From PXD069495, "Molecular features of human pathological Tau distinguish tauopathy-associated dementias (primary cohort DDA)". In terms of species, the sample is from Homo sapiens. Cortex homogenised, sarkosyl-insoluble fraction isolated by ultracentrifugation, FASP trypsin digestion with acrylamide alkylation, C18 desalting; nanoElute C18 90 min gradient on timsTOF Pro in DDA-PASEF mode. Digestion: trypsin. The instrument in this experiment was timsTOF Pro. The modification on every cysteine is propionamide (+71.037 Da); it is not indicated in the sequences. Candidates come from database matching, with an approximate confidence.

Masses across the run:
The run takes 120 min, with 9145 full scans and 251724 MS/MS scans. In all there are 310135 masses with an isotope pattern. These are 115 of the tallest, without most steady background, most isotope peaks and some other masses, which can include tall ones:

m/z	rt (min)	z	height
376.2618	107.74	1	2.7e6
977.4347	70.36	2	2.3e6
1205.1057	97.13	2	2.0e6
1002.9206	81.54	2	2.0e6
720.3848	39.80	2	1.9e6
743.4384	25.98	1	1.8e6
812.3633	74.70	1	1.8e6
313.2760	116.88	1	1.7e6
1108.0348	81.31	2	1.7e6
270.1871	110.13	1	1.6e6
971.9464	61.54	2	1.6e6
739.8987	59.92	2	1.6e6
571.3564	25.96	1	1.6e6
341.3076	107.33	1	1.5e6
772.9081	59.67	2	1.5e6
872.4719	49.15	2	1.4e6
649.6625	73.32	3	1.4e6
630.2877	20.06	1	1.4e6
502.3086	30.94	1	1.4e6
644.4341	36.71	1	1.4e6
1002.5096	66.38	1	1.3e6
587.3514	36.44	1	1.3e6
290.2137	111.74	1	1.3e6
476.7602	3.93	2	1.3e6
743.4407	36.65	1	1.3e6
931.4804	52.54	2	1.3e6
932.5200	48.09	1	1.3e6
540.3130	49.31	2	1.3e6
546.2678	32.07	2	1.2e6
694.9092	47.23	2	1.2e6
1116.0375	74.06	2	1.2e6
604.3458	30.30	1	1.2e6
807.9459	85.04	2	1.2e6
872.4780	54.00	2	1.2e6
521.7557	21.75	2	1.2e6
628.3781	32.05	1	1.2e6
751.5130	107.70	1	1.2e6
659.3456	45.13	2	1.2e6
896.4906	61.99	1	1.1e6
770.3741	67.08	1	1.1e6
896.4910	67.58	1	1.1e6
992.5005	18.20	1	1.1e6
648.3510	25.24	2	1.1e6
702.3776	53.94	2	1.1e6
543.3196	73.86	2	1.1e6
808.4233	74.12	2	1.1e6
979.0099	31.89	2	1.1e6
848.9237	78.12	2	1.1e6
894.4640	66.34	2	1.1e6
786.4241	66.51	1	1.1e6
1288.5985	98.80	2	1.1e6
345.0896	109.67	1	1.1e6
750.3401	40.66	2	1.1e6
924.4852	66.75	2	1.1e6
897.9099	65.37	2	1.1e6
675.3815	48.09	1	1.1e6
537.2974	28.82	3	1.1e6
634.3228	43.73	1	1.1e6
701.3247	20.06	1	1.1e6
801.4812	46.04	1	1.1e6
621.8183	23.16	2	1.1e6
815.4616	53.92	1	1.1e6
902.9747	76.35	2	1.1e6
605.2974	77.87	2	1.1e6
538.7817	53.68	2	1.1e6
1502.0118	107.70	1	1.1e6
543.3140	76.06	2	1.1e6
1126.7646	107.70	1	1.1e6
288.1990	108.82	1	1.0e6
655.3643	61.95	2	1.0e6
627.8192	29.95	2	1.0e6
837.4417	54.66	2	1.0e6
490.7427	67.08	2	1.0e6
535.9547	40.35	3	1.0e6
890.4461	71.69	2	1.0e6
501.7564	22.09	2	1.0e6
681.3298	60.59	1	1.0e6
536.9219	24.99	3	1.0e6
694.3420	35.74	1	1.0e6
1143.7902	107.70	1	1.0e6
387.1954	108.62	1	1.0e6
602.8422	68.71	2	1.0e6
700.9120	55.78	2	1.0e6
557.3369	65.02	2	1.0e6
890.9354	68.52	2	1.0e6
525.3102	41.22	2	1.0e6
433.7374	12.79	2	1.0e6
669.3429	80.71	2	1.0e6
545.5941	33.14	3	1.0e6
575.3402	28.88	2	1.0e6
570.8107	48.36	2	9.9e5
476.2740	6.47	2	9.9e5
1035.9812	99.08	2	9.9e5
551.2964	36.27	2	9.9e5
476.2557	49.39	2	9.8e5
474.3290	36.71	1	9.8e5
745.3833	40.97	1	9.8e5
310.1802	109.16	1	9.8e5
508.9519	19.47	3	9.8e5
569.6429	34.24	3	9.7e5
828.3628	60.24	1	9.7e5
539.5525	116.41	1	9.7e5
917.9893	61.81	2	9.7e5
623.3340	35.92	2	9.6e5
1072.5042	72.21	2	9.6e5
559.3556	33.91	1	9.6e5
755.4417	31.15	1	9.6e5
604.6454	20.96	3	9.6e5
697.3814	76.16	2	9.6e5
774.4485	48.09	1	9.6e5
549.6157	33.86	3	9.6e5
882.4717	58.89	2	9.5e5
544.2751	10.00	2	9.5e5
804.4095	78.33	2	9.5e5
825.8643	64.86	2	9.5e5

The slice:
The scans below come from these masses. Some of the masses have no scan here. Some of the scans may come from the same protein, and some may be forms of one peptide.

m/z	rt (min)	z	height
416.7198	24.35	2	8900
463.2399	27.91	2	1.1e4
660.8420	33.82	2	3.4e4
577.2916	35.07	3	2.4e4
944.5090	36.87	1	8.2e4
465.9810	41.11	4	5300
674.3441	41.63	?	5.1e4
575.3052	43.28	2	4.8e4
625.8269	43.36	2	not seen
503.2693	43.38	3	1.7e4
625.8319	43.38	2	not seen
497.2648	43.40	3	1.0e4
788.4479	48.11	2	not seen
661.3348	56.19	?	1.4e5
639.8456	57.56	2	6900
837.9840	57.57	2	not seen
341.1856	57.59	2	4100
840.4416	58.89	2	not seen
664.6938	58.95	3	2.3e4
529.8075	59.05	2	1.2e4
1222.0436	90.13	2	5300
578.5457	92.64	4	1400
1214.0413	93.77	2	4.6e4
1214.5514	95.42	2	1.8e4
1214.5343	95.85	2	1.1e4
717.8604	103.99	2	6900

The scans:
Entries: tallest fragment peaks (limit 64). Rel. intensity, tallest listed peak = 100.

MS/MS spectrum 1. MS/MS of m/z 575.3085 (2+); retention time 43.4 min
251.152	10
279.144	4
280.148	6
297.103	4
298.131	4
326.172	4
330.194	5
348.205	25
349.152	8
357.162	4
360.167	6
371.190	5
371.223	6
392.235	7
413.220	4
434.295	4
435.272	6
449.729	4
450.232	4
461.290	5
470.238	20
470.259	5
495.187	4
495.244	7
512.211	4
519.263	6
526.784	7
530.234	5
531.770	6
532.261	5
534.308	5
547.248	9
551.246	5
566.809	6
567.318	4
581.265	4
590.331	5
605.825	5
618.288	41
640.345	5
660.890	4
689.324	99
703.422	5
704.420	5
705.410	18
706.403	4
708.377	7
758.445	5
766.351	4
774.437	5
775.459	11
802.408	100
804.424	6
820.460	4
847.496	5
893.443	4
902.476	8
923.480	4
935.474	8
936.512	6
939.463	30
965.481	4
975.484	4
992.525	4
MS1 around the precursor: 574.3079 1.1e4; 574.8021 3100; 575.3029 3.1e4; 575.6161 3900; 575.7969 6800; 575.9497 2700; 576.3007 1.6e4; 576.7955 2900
Best candidate: PLHLAAQEDR
Conf.: 0.99
Labelled peaks:
251.152: LH internal
330.194: b3-H2O
348.205: b3
435.272: LHLA internal
461.290: b4
470.238: y8 2+
526.784: y9 2+
547.248: y4
618.288: y5
689.324: y6
802.408: y7
939.463: y8
975.484: b9

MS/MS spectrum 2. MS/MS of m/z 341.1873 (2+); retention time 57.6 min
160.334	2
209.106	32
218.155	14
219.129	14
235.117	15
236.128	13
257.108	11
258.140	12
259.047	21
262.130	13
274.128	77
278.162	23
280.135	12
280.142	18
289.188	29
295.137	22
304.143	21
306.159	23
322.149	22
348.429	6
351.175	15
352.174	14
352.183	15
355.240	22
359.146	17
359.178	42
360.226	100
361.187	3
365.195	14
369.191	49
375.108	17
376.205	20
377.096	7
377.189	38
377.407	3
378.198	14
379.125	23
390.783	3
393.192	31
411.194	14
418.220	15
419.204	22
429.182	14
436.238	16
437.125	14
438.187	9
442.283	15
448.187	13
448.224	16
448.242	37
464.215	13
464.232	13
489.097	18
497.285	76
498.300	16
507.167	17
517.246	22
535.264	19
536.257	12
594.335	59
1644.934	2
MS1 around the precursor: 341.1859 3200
Best candidate: SPHAAAK
Conf.: 0.99
Labelled peaks:
280.142: HAA internal
289.188: y3
304.143: b3-H2O
306.159: PHA internal
322.149: b3
360.226: y4
365.195: a4
393.192: b4
464.232: b5
497.285: y5
517.246: b6-H2O
535.264: b6
594.335: y6

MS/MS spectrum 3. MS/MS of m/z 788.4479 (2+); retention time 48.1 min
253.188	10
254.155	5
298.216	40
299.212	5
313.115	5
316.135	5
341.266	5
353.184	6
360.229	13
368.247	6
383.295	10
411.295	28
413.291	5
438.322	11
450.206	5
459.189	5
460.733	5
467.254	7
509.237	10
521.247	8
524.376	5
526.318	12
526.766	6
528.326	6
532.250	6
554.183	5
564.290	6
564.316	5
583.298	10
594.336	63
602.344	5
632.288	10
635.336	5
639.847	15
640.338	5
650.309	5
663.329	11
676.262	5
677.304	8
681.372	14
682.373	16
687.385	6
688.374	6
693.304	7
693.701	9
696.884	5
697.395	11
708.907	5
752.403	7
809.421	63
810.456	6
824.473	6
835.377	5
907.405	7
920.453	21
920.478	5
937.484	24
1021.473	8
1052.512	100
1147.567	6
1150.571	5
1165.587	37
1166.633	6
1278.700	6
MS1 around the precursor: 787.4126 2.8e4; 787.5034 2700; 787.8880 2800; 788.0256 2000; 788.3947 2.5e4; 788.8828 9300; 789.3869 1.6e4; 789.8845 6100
Best candidate: ALLLLDQGASPHAAAK
Conf.: 0.99
Labelled peaks:
298.216: b3
360.229: y4
411.295: b4
460.733: y10-NH3 2+
524.376: b5
526.766: y11 2+
583.298: y12 2+
594.336: y6
639.847: y13 2+
681.372: y7
687.385: y14-H2O 2+
752.403: y8
809.421: y9
824.473: b8
920.453: y10-NH3
937.484: y10
1052.512: y11
1147.567: y12-H2O
1165.587: y12
1278.700: y13

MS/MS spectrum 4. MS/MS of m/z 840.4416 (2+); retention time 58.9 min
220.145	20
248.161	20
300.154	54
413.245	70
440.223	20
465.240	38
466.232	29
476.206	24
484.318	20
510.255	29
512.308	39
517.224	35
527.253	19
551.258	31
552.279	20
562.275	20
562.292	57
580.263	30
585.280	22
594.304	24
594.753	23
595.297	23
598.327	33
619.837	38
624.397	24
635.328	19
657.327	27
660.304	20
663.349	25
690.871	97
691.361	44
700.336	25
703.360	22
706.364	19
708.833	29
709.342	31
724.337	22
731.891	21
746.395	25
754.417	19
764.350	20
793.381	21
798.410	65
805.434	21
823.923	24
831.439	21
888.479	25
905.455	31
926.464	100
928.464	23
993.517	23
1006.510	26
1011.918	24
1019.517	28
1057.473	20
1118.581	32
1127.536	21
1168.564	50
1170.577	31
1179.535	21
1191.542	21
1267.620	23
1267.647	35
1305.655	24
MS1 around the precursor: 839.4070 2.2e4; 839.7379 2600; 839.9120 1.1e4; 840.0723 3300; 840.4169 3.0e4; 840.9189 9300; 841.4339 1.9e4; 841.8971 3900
Best candidate: AEVLVNQGAHVDAQTK
Conf.: 0.99
Labelled peaks:
248.161: y2
300.154: b3
413.245: b4
512.308: b5
562.275: y5
690.871: y13 2+
731.891: y14-NH3 2+
754.417: b7
798.410: y7
831.439: parent-H2O 2+
926.464: y9
1019.517: b10
1118.581: b11
1168.564: y11
1267.647: y12

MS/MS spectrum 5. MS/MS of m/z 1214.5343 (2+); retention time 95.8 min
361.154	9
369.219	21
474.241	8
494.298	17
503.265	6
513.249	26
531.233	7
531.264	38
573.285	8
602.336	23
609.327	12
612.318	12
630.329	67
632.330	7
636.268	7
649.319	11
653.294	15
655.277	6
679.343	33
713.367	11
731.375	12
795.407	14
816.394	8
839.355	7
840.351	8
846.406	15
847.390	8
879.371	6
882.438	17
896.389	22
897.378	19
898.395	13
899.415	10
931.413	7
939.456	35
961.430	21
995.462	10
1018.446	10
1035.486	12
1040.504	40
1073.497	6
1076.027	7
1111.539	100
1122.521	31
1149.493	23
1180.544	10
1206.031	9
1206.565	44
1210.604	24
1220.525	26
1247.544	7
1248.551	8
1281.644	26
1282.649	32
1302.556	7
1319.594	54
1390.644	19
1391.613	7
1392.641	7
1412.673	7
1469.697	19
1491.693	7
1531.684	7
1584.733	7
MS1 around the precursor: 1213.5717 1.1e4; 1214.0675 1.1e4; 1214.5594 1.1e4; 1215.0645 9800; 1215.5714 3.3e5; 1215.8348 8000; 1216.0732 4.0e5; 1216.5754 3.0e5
Best candidate: VYINYYDMNAANVGWNNSTFA picked at isotope +1
Conf.: 0.70
Alternative assignments: VYINYYDMNAAN[Deamidated]VGWNNSTFA (0.10)
Labelled peaks (best match):
636.268: y6-NH3
653.294: y6
816.394: b6
839.355: y7
840.351: y7 13C
879.371: y8-NH3
896.389: y8
931.413: b7
995.462: y9
1180.544: y11
1247.544: b10
1248.551: b10 13C
1531.684: b13

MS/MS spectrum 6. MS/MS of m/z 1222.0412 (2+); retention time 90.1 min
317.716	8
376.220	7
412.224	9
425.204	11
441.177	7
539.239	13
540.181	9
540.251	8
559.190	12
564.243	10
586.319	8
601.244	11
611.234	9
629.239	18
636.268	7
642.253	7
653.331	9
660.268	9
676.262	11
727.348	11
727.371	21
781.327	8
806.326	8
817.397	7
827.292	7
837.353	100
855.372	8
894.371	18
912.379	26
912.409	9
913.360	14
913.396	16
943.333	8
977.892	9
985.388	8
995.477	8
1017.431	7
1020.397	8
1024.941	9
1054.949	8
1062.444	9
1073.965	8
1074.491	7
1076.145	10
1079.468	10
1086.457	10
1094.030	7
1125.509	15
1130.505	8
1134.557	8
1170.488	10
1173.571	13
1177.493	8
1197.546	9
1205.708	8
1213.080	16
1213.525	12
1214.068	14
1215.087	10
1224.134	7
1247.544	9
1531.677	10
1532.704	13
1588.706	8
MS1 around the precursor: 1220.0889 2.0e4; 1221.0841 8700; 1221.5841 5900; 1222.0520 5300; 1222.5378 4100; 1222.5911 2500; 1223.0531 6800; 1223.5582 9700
Best candidate: VYINYYDMNAANVGW[Oxidation]NNSTFA
Conf.: 0.40
Labelled peaks:
376.220: b3
425.204: y4
441.177: NYY internal
539.239: y5
636.268: y6-NH3
653.331: b5
837.353: y7-H2O
855.372: y7
894.371: y8-H2O
912.379: y8
913.396: b7-H2O
1062.444: b8
1125.509: y10
1213.525: parent-NH3 2+
1247.544: b10
1531.677: b13
1588.706: b14

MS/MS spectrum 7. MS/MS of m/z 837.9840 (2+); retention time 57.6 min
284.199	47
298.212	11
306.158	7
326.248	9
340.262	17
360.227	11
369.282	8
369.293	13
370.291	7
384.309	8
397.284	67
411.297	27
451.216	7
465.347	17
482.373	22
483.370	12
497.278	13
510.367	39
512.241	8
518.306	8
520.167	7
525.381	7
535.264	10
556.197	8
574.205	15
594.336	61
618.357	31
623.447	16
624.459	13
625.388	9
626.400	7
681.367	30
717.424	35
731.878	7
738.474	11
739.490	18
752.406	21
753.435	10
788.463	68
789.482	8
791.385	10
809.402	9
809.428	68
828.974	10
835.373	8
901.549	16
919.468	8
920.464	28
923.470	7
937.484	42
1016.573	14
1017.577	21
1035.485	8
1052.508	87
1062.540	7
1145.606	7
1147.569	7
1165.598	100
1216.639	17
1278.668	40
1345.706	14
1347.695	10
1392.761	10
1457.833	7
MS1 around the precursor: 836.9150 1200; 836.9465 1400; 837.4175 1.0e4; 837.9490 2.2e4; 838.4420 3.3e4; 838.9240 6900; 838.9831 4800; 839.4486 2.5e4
Compared with scan 3, the neutral mass is about 99.07 Da heavier. The peaks in common include scan 3's y4, y6, y7, y8, y9, y10, y11 and y12. Moved by the same mass: scan 3's b3 to 397.284 (b4 here), b4 to 510.367 (b5 here), b5 to 623.447 (b6 here).
Best candidate: VALLLLDQGASPHAAAK
Conf.: 0.99
Labelled peaks:
284.199: b3
298.212: ALL internal
306.158: PHA internal
340.262: LLL internal
360.227: y4
397.284: b4
411.297: ALLL internal
482.373: a5
497.278: y5
510.367: b5
594.336: y6
623.447: b6
681.367: y7
738.474: b7
752.406: y8
809.428: y9
828.974: parent-H2O 2+
919.468: y10-H2O
920.464: y10-NH3
937.484: y10
1035.485: y11-NH3
1052.508: y11
1147.569: y12-H2O
1165.598: y12
1278.668: y13
1457.833: b15
Probably co-isolated: TVEEAENIAVTSGVVR [z=2] - y6 618.357, y7 717.424, y8 788.463, y9 901.549

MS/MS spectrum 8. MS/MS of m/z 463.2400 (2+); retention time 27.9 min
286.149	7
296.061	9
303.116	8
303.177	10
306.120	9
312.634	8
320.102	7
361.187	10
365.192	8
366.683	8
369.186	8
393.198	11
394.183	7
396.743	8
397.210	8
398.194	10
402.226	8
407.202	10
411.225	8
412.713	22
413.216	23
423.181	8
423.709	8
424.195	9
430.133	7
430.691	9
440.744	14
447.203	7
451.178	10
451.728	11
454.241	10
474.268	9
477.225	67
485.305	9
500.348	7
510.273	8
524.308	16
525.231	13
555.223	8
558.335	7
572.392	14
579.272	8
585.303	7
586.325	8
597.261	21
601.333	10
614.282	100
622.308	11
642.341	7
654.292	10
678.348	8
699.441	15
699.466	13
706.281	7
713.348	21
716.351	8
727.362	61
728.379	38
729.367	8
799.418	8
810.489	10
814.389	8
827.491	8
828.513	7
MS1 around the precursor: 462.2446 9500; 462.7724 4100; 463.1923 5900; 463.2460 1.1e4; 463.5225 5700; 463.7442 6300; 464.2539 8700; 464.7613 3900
Best candidate: TPLHCGAR
Conf.: 0.99
Labelled peaks:
286.149: y3-NH3
303.177: y3
412.713: y7 2+
413.216: y7 2+ 13C
477.225: y4
579.272: PLHCG internal
597.261: y5-NH3
614.282: y5
727.362: y6

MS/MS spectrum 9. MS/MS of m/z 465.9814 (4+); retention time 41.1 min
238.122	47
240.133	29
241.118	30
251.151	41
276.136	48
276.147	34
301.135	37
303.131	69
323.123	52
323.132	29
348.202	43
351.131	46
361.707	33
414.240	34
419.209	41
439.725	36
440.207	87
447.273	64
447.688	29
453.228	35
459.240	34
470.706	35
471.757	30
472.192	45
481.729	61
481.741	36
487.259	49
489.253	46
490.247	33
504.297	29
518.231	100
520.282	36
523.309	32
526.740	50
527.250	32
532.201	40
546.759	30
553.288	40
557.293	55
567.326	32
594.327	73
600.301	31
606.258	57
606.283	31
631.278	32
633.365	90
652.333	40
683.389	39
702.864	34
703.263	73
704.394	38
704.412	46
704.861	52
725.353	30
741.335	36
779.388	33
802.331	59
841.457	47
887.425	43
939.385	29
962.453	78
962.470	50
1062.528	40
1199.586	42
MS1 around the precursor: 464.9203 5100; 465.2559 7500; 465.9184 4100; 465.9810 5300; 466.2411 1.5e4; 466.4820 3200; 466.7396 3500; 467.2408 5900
Best candidate: MGYTPLHVGCHYGNIK
Conf.: 0.60
Labelled peaks:
414.240: y4-NH3
481.729: y8 2+
594.327: y5
704.861: y12 2+
962.453: y8

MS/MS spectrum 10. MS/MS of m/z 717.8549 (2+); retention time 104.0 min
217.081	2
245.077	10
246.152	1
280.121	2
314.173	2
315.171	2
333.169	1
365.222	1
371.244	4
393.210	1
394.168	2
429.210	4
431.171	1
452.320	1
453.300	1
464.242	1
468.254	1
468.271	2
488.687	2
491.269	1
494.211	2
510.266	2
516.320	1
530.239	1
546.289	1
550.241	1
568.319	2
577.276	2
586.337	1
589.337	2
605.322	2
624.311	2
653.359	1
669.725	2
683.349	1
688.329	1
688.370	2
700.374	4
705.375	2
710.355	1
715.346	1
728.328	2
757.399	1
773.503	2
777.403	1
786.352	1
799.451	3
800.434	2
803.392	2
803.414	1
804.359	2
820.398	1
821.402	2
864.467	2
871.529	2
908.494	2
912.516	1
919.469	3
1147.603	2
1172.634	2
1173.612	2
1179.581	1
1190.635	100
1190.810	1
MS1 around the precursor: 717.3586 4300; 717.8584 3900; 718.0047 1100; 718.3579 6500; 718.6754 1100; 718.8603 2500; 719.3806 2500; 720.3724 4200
Best candidate: M[Oxidation]PMFIVNTNVPR
Conf.: 0.85
Labelled peaks:
371.244: y3
429.210: VNTN internal
468.254: y4-NH3
491.269: MFIV internal
568.319: y5-H2O
586.337: y5
683.349: y6-NH3
700.374: y6
799.451: y7
912.516: y8
1172.634: y10-H2O
1173.612: y10-NH3
1190.635: y10

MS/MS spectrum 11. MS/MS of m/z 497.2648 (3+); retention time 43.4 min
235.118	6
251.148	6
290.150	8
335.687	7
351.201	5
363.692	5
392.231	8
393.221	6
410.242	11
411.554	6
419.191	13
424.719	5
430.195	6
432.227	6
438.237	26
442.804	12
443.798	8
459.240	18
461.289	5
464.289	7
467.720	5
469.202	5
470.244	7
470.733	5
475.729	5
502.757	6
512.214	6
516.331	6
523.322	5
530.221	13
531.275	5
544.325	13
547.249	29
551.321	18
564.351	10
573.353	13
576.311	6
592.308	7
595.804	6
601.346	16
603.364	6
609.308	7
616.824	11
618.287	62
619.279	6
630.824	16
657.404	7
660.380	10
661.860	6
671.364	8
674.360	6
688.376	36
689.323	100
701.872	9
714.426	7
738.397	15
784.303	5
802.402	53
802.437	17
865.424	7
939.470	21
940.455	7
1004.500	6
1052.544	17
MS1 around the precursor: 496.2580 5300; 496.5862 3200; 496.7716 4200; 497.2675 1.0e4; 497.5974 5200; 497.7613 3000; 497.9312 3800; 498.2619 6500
Compared with scan 1, the neutral mass is about 340.17 Da heavier. Recurring here: that scan's y4, y5, y6, y7, y8 and y8 2+. Shifted by that mass: scan 1's b3 to 688.376 (b7 here).
Best candidate: SGLT[Dehydrated]PLHLAAQEDR
Conf.: 0.85
Labelled peaks:
290.150: y2
335.687: b7-H2O 2+
392.231: b8-H2O 2+
410.242: a5
411.554: y11 3+
419.191: y3
438.237: b5
461.289: PLHL internal
470.244: y8 2+
523.322: a6
530.221: y4-NH3
547.249: y4
551.321: b6
592.308: b12-NH3 2+
603.364: PLHLAA internal
616.824: y11 2+
618.287: y5
688.376: b7
689.323: y6
701.872: y13 2+
802.402: y7
939.470: y8
1052.544: y9

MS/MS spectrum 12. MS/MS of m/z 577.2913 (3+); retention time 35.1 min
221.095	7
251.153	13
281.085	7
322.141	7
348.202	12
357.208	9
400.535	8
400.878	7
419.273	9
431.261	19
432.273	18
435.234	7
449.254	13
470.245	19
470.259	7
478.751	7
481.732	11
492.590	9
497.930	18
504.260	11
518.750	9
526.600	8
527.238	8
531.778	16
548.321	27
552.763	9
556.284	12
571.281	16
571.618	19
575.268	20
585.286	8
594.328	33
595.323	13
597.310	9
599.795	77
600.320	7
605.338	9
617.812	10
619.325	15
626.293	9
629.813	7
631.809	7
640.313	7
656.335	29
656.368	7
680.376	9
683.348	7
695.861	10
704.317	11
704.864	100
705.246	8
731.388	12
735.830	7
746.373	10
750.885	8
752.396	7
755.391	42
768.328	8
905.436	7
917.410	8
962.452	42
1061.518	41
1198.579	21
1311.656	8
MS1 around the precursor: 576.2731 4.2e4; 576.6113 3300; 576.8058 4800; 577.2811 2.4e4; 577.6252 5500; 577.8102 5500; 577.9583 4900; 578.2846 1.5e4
Best candidate: GYTPLHVGCHYGNIK
Conf.: 0.99
Labelled peaks:
221.095: b2
251.153: LH internal
322.141: b3
348.202: PLH internal
357.208: y3-NH3
431.261: y4
449.254: TPLH internal
470.245: y12 3+
481.732: y8 2+
571.281: parent-H2O 3+
571.618: parent-NH3 3+
594.328: y5
599.795: y10 2+
656.335: y11 2+
704.864: y12 2+
731.388: y6
735.830: b13 2+
746.373: y13-H2O 2+
755.391: y13 2+
905.436: y7
962.452: y8
1061.518: y9
1198.579: y10
1311.656: y11

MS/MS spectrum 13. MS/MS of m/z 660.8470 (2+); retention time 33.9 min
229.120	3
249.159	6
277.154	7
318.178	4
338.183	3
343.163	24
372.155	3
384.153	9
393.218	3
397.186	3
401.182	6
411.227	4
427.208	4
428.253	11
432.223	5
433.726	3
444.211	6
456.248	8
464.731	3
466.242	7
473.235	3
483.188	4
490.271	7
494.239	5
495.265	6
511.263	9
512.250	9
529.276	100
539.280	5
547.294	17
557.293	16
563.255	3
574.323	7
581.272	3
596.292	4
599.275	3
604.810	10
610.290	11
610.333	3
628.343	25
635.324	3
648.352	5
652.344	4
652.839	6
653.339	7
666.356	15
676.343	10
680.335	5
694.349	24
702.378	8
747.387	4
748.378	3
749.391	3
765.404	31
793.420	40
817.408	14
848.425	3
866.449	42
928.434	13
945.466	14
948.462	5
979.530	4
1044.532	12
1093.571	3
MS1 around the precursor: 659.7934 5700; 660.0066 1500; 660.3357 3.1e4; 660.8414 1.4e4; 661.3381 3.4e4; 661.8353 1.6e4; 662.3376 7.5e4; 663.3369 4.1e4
Best candidate: YLVQDGAQVEAK
Conf.: 0.99
Labelled peaks:
249.159: a2
277.154: b2
428.253: y4-H2O
473.235: y9 2+
557.293: y5-NH3
574.323: y5
702.378: y7
817.408: y8
928.434: y9-NH3
945.466: y9
1044.532: y10

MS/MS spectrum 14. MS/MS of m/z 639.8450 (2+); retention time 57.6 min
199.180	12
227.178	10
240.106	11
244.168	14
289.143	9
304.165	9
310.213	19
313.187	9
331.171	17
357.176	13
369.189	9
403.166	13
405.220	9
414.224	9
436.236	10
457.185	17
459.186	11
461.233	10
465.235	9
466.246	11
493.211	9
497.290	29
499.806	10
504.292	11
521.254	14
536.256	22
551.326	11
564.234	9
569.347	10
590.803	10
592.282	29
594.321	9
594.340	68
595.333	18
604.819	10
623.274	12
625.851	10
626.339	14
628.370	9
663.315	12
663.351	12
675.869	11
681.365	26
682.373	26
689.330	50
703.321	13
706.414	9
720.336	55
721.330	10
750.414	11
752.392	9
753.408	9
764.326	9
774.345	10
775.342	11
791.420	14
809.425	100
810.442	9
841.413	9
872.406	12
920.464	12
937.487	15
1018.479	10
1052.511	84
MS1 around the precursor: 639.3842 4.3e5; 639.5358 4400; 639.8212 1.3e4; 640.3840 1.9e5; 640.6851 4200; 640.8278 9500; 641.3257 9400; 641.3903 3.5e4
Relative to scan 3, this peptide measures about 297.21 Da lighter. Shared peaks include scan 3's y6, y7, y8, y9, y10 and y11.
Best candidate: LLDQGASPHAAAK
Conf.: 0.99
Labelled peaks:
199.180: a2
227.178: b2
357.176: LDQ internal
405.220: y9 2+
497.290: y5
594.340: y6
663.351: y7-H2O
681.365: y7
752.392: y8
791.420: y9-H2O
809.425: y9
920.464: y10-NH3
937.487: y10
1052.511: y11

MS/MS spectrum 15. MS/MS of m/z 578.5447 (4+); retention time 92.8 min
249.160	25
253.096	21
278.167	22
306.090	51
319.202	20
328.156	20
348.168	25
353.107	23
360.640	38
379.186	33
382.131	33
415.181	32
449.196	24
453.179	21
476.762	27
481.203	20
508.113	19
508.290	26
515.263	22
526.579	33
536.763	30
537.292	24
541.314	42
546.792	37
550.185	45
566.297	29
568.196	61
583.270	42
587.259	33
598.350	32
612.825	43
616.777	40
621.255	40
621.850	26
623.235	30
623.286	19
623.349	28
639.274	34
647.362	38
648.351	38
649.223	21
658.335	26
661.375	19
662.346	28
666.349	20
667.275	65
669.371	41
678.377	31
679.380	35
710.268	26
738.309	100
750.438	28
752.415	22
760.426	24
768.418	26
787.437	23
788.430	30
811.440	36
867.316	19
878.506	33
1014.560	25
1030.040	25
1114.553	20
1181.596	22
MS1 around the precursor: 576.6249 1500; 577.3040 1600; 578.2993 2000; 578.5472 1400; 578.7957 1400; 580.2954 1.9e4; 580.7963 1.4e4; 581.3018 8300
Best candidate: EGHEDVAAFLLDHGASLSITTK
Conf.: 0.90
Labelled peaks:
415.181: EDVA internal
453.179: b4
481.203: HEDV internal
550.185: b5-H2O
568.196: b5
612.825: y12-H2O 2+
621.850: y12 2+
639.274: a6
667.275: b6
669.371: y13-H2O 2+
678.377: y13 2+
738.309: b7
787.437: y15 2+
1014.560: y10

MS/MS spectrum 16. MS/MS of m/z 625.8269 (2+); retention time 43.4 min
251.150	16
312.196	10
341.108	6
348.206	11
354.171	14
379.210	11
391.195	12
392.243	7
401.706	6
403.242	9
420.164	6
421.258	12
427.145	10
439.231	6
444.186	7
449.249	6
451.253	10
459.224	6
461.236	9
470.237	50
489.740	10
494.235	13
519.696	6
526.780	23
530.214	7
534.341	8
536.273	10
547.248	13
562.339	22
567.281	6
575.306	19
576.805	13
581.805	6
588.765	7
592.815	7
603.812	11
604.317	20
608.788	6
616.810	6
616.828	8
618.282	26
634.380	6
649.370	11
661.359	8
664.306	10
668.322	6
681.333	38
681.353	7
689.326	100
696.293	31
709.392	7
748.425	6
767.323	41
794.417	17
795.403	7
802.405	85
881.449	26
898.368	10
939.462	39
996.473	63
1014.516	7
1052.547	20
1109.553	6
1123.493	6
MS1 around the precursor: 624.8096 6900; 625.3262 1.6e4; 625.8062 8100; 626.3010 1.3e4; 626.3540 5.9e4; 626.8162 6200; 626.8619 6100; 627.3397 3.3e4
Compared with scan 1, the neutral mass is about 101.04 Da heavier. The peaks in common include scan 1's y4, y5, y6, y7, y8, y8 2+ and y9 2+. Moved by the same mass: that scan's b3 to 449.249 (b4 here), b4 to 562.339 (b5 here).
Best candidate: TPLHLAAQEDR
Conf.: 0.99
Labelled peaks:
251.150: LH internal
312.196: b3
348.206: PLH internal
401.706: y7 2+
421.258: a4
449.249: b4
461.236: y8-H2O 2+
470.237: y8 2+
526.780: y9 2+
530.214: y4-NH3
534.341: a5
547.248: y4
562.339: b5
575.306: y10 2+
616.828: parent-H2O 2+
618.282: y5
689.326: y6
802.405: y7
939.462: y8
1052.547: y9

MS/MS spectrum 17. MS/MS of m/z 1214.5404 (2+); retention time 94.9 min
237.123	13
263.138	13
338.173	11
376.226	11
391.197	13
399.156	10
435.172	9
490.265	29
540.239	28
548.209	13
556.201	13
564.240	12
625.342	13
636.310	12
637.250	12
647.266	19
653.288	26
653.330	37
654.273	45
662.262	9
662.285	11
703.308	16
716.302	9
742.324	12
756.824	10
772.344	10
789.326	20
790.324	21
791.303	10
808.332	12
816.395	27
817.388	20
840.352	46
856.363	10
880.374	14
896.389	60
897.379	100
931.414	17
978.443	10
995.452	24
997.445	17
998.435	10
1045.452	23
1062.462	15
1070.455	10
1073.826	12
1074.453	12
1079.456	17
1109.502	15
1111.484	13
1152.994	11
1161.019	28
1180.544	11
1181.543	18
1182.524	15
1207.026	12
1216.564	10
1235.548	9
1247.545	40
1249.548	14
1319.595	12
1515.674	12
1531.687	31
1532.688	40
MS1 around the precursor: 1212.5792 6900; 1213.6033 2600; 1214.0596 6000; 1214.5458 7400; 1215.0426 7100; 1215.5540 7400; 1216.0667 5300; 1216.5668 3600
Best candidate: VYINYYDMNAANVGWNN[Deamidated]STFA
Conf.: 0.50
Alternative assignments: VYINYYDMNAANVGWNNSTFA picked at isotope +1 (0.40); VYINYYDMNAANVGWN[Deamidated]NSTFA (0.05)
Labelled peaks (best match):
237.123: y2
263.138: b2
338.173: y3
376.226: b3
391.197: YIN internal
490.265: b4
540.239: y5
556.201: NYYD internal
636.310: b5-NH3
637.250: y6-NH3
653.330: b5
654.273: y6
816.395: b6
840.352: y7
897.379: y8
931.414: b7
978.443: y9-H2O
1045.452: b8-NH3
1062.462: b8
1181.543: y11
1235.548: y12-NH3
1247.545: b10
1531.687: b13
1532.688: b13 13C

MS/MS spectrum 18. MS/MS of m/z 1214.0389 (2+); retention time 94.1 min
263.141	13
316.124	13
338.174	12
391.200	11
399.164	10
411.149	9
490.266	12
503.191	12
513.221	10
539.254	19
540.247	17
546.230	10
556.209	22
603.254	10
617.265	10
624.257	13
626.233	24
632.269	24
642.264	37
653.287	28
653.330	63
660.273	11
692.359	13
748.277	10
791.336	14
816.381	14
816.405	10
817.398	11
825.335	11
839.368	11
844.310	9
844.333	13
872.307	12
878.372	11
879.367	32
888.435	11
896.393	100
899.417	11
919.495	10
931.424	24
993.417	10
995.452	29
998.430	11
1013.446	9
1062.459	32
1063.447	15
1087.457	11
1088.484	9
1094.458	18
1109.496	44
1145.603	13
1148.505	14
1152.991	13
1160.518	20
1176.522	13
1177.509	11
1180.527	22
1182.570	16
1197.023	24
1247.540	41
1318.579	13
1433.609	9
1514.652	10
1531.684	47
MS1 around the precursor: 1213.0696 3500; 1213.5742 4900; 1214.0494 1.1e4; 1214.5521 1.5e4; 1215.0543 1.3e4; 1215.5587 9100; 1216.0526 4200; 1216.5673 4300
Best candidate: VYINYYDMNAANVGWNNSTFA
Conf.: 0.99
Labelled peaks:
263.141: b2
316.124: NNS internal
338.174: y3
391.200: YIN internal
490.266: b4
539.254: y5
653.287: y6
653.330: b5
816.381: b6
839.368: y7
878.372: y8-H2O
879.367: y8-NH3
896.393: y8
931.424: b7
995.452: y9
1062.459: b8
1109.496: y10
1148.505: a9
1176.522: b9
1180.527: y11
1247.540: b10
1318.579: b11
1514.652: b13-NH3
1531.684: b13

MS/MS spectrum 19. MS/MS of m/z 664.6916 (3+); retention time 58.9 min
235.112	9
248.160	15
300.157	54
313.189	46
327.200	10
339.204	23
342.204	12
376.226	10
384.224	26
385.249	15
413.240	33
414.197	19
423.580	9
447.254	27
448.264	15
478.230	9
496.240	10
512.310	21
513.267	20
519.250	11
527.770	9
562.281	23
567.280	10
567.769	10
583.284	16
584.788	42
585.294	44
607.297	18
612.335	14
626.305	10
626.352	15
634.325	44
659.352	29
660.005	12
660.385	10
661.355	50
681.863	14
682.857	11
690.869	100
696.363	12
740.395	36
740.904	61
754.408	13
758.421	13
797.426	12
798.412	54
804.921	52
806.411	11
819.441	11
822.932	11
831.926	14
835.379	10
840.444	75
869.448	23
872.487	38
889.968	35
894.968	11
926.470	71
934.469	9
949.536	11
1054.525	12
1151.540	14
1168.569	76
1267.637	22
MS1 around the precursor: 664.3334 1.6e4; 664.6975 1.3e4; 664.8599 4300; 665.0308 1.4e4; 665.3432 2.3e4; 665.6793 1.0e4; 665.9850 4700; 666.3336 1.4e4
Against scan 4, this peptide measures about 312.18 Da heavier. The peaks in common include scan 4's y2, y5, y7, y9, y11, y12 and y13 2+. Shifted by that mass: that scan's b3 to 612.335 (b6 here).
Best candidate: VNVAEVLVNQGAHVDAQTK
Conf.: 0.99
Labelled peaks:
248.160: y2
300.157: VAE internal
313.189: b3
327.200: LVN internal
342.204: EVL internal
376.226: y3
384.224: b4
413.240: AEVL internal
414.197: NVAE internal
447.254: y4
496.240: b5-NH3
513.267: b5
519.250: y10-NH3 2+
527.770: y10 2+
562.281: y5
584.788: y11 2+
585.294: y11 2+ 13C
612.335: b6
634.325: y12 2+
661.355: y6
681.863: y13-H2O 2+
690.869: y13 2+
740.395: y14 2+
798.412: y7
804.921: y15 2+
831.926: y16-NH3 2+
840.444: y16 2+
869.448: y8
889.968: y17 2+
926.470: y9
1054.525: y10
1151.540: y11-NH3
1168.569: y11
1267.637: y12

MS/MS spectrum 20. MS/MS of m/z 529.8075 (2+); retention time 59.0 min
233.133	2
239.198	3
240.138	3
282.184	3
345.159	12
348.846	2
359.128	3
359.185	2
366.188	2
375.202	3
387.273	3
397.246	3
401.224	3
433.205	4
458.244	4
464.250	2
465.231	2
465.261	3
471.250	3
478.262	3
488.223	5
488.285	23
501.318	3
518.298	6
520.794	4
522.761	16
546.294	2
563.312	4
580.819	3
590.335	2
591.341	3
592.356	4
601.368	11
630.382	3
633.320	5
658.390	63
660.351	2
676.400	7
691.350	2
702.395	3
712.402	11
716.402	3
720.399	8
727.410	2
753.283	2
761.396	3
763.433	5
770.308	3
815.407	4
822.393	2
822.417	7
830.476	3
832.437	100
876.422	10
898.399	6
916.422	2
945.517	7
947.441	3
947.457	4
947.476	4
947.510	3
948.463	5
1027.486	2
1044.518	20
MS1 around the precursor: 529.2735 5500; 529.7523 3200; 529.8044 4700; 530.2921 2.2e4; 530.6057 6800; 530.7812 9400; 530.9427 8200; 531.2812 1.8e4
Best candidate: LLCGLLAER
Conf.: 0.99
Labelled peaks:
345.159: LCG internal
375.202: y3
401.224: b3
458.244: b4
488.285: y4
601.368: y5
658.390: y6
815.407: y7-NH3
832.437: y7
945.517: y8

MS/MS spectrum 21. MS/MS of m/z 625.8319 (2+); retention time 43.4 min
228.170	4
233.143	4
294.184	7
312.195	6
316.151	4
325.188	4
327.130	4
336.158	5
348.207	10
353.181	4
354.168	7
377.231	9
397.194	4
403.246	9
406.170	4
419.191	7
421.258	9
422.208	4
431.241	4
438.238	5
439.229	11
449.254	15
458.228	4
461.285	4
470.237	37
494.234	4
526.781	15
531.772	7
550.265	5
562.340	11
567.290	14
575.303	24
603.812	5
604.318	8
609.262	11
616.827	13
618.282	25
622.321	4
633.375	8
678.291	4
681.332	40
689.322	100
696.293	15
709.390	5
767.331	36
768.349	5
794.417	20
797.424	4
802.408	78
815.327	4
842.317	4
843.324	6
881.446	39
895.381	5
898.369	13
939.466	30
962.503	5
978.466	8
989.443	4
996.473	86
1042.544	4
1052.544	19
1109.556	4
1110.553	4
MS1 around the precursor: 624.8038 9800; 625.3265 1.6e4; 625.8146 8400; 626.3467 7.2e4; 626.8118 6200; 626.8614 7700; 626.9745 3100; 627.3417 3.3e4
The same precursor as scan 16 and at about the same time. The peaks in common include that scan's y5, y6, y7, y8, y8 2+, y9, y9 2+ and y10 2+.
Best candidate: TPLHLAAQEDR
Conf.: 0.99
Labelled peaks:
294.184: b3-H2O
312.195: b3
336.158: y6-H2O 2+
348.207: PLH internal
419.191: y3
421.258: a4
431.241: b4-H2O
449.254: b4
461.285: PLHL internal
470.237: y8 2+
526.781: y9 2+
562.340: b5
575.303: y10 2+
616.827: parent-H2O 2+
618.282: y5
633.375: b6
689.322: y6
802.408: y7
939.466: y8
1052.544: y9

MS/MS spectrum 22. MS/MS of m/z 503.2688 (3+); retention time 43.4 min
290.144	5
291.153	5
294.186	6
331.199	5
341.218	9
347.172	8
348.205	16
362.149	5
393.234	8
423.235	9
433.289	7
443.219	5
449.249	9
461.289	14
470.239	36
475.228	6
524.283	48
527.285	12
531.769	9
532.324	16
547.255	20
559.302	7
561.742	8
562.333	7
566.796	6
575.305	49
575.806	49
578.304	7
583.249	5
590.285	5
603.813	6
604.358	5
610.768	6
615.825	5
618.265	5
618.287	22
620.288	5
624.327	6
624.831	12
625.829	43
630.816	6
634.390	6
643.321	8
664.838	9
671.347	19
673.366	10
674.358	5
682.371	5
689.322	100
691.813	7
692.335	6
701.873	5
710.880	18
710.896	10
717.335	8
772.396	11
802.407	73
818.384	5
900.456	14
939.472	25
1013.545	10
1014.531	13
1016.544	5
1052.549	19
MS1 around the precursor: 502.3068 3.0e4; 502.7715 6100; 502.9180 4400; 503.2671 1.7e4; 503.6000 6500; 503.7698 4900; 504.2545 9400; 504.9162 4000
Against scan 11, this peptide measures about 18.01 Da heavier. Shared peaks include scan 11's y2, y5, y6, y7, y8, y8 2+ and y9. Moved by the same mass, divided by the ion's charge: scan 11's y11 2+ to 625.829, y13 2+ to 710.880.
Best candidate: SGLTPLHLAAQEDR
Conf.: 0.99
Labelled peaks:
290.144: y2
348.205: PLH internal
449.249: TPLH internal
461.289: PLHL internal
470.239: y8 2+
532.324: PLHLA internal
566.796: y10-NH3 2+
575.305: y10 2+
575.806: y10 2+ 13C
618.287: y5
625.829: y11 2+
673.366: y12-H2O 2+
682.371: y12 2+
689.322: y6
701.873: y13-H2O 2+
710.880: y13 2+
802.407: y7
939.472: y8
1052.549: y9
Probably co-isolated: GSNPHLQTFTFTR [z=3] - y3 423.235, y4 524.283, y6 772.396, y7 900.456, y8 1013.545

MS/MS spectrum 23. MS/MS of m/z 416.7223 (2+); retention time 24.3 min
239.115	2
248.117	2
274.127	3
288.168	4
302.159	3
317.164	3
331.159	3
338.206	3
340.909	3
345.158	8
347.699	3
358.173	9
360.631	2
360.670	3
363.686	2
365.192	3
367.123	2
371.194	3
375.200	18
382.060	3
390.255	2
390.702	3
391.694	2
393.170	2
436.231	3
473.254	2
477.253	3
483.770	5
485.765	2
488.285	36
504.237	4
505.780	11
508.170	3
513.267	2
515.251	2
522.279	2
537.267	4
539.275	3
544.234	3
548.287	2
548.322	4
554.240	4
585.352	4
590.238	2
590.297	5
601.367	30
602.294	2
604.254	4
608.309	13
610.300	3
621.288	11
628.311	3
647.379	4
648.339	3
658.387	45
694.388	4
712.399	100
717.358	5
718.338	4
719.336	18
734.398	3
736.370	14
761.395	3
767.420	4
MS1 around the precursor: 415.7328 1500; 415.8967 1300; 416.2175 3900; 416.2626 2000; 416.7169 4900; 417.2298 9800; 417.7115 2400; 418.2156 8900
Against scan 20, the neutral mass is about 226.17 Da lighter. The peaks in common include scan 20's y3, y4, y5 and y6.
Best candidate: CGLLAER
Conf.: 0.95
Labelled peaks:
317.164: a3
345.158: b3
358.173: y3-NH3
375.200: y3
488.285: y4
601.367: y5
658.387: y6

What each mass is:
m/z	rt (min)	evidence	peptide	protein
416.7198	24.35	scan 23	CGLLAER	MIF
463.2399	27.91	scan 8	TPLHCGAR	ANK3
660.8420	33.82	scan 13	YLVQDGAQVEAK	ANK3
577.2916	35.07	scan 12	GYTPLHVGCHYGNIK	ANK3
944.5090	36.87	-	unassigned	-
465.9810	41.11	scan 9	MGYTPLHVGCHYGNIK (uncertain)	ANK3, if the peptide is right
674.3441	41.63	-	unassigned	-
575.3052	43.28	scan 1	PLHLAAQEDR	ANK3
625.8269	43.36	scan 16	TPLHLAAQEDR	ANK3
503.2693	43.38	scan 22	SGLTPLHLAAQEDR	ANK3
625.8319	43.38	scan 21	TPLHLAAQEDR	ANK3
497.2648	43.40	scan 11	SGLT[Dehydrated]PLHLAAQEDR	ANK3
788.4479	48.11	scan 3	ALLLLDQGASPHAAAK	ANK3
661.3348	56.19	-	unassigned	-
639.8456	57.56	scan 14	LLDQGASPHAAAK	ANK3
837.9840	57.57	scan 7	VALLLLDQGASPHAAAK	ANK3
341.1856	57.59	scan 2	SPHAAAK	ANK3
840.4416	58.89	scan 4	AEVLVNQGAHVDAQTK	ANK3
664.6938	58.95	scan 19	VNVAEVLVNQGAHVDAQTK	ANK3
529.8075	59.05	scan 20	LLCGLLAER	MIF
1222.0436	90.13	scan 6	VYINYYDMNAANVGW[Oxidation]NNSTFA (only a guess)	MIF, if the peptide is right
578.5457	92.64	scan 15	EGHEDVAAFLLDHGASLSITTK	ANK3
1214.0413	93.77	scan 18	VYINYYDMNAANVGWNNSTFA	MIF
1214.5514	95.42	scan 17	VYINYYDMNAANVGWNN[Deamidated]STFA (modification uncertain)	MIF
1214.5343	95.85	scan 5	VYINYYDMNAANVGWNNSTFA picked at isotope +1 (uncertain)	MIF, if the peptide is right
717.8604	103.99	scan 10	M[Oxidation]PMFIVNTNVPR	MIF

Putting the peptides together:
- Scans 1, 2, 3, 4, 7, 8, 11, 12, 13, 14, 15, 16, 19, 21 and 22: 13 peptides of Ankyrin-3 (ANK3, Q12955). These scans cover residues 303-310, 484-495, 542-563, 613-629, 696-728 and 730-744 of its 4377 residues. Scan 9 may belong here too.
- Scans 10, 17, 18, 20 and 23: 4 peptides of Macrophage migration inhibitory factor (MIF, P14174). These scans cover residues 1-12, 79-87 and 95-115 of its 115 residues. Scans 5 and 6 may belong here too.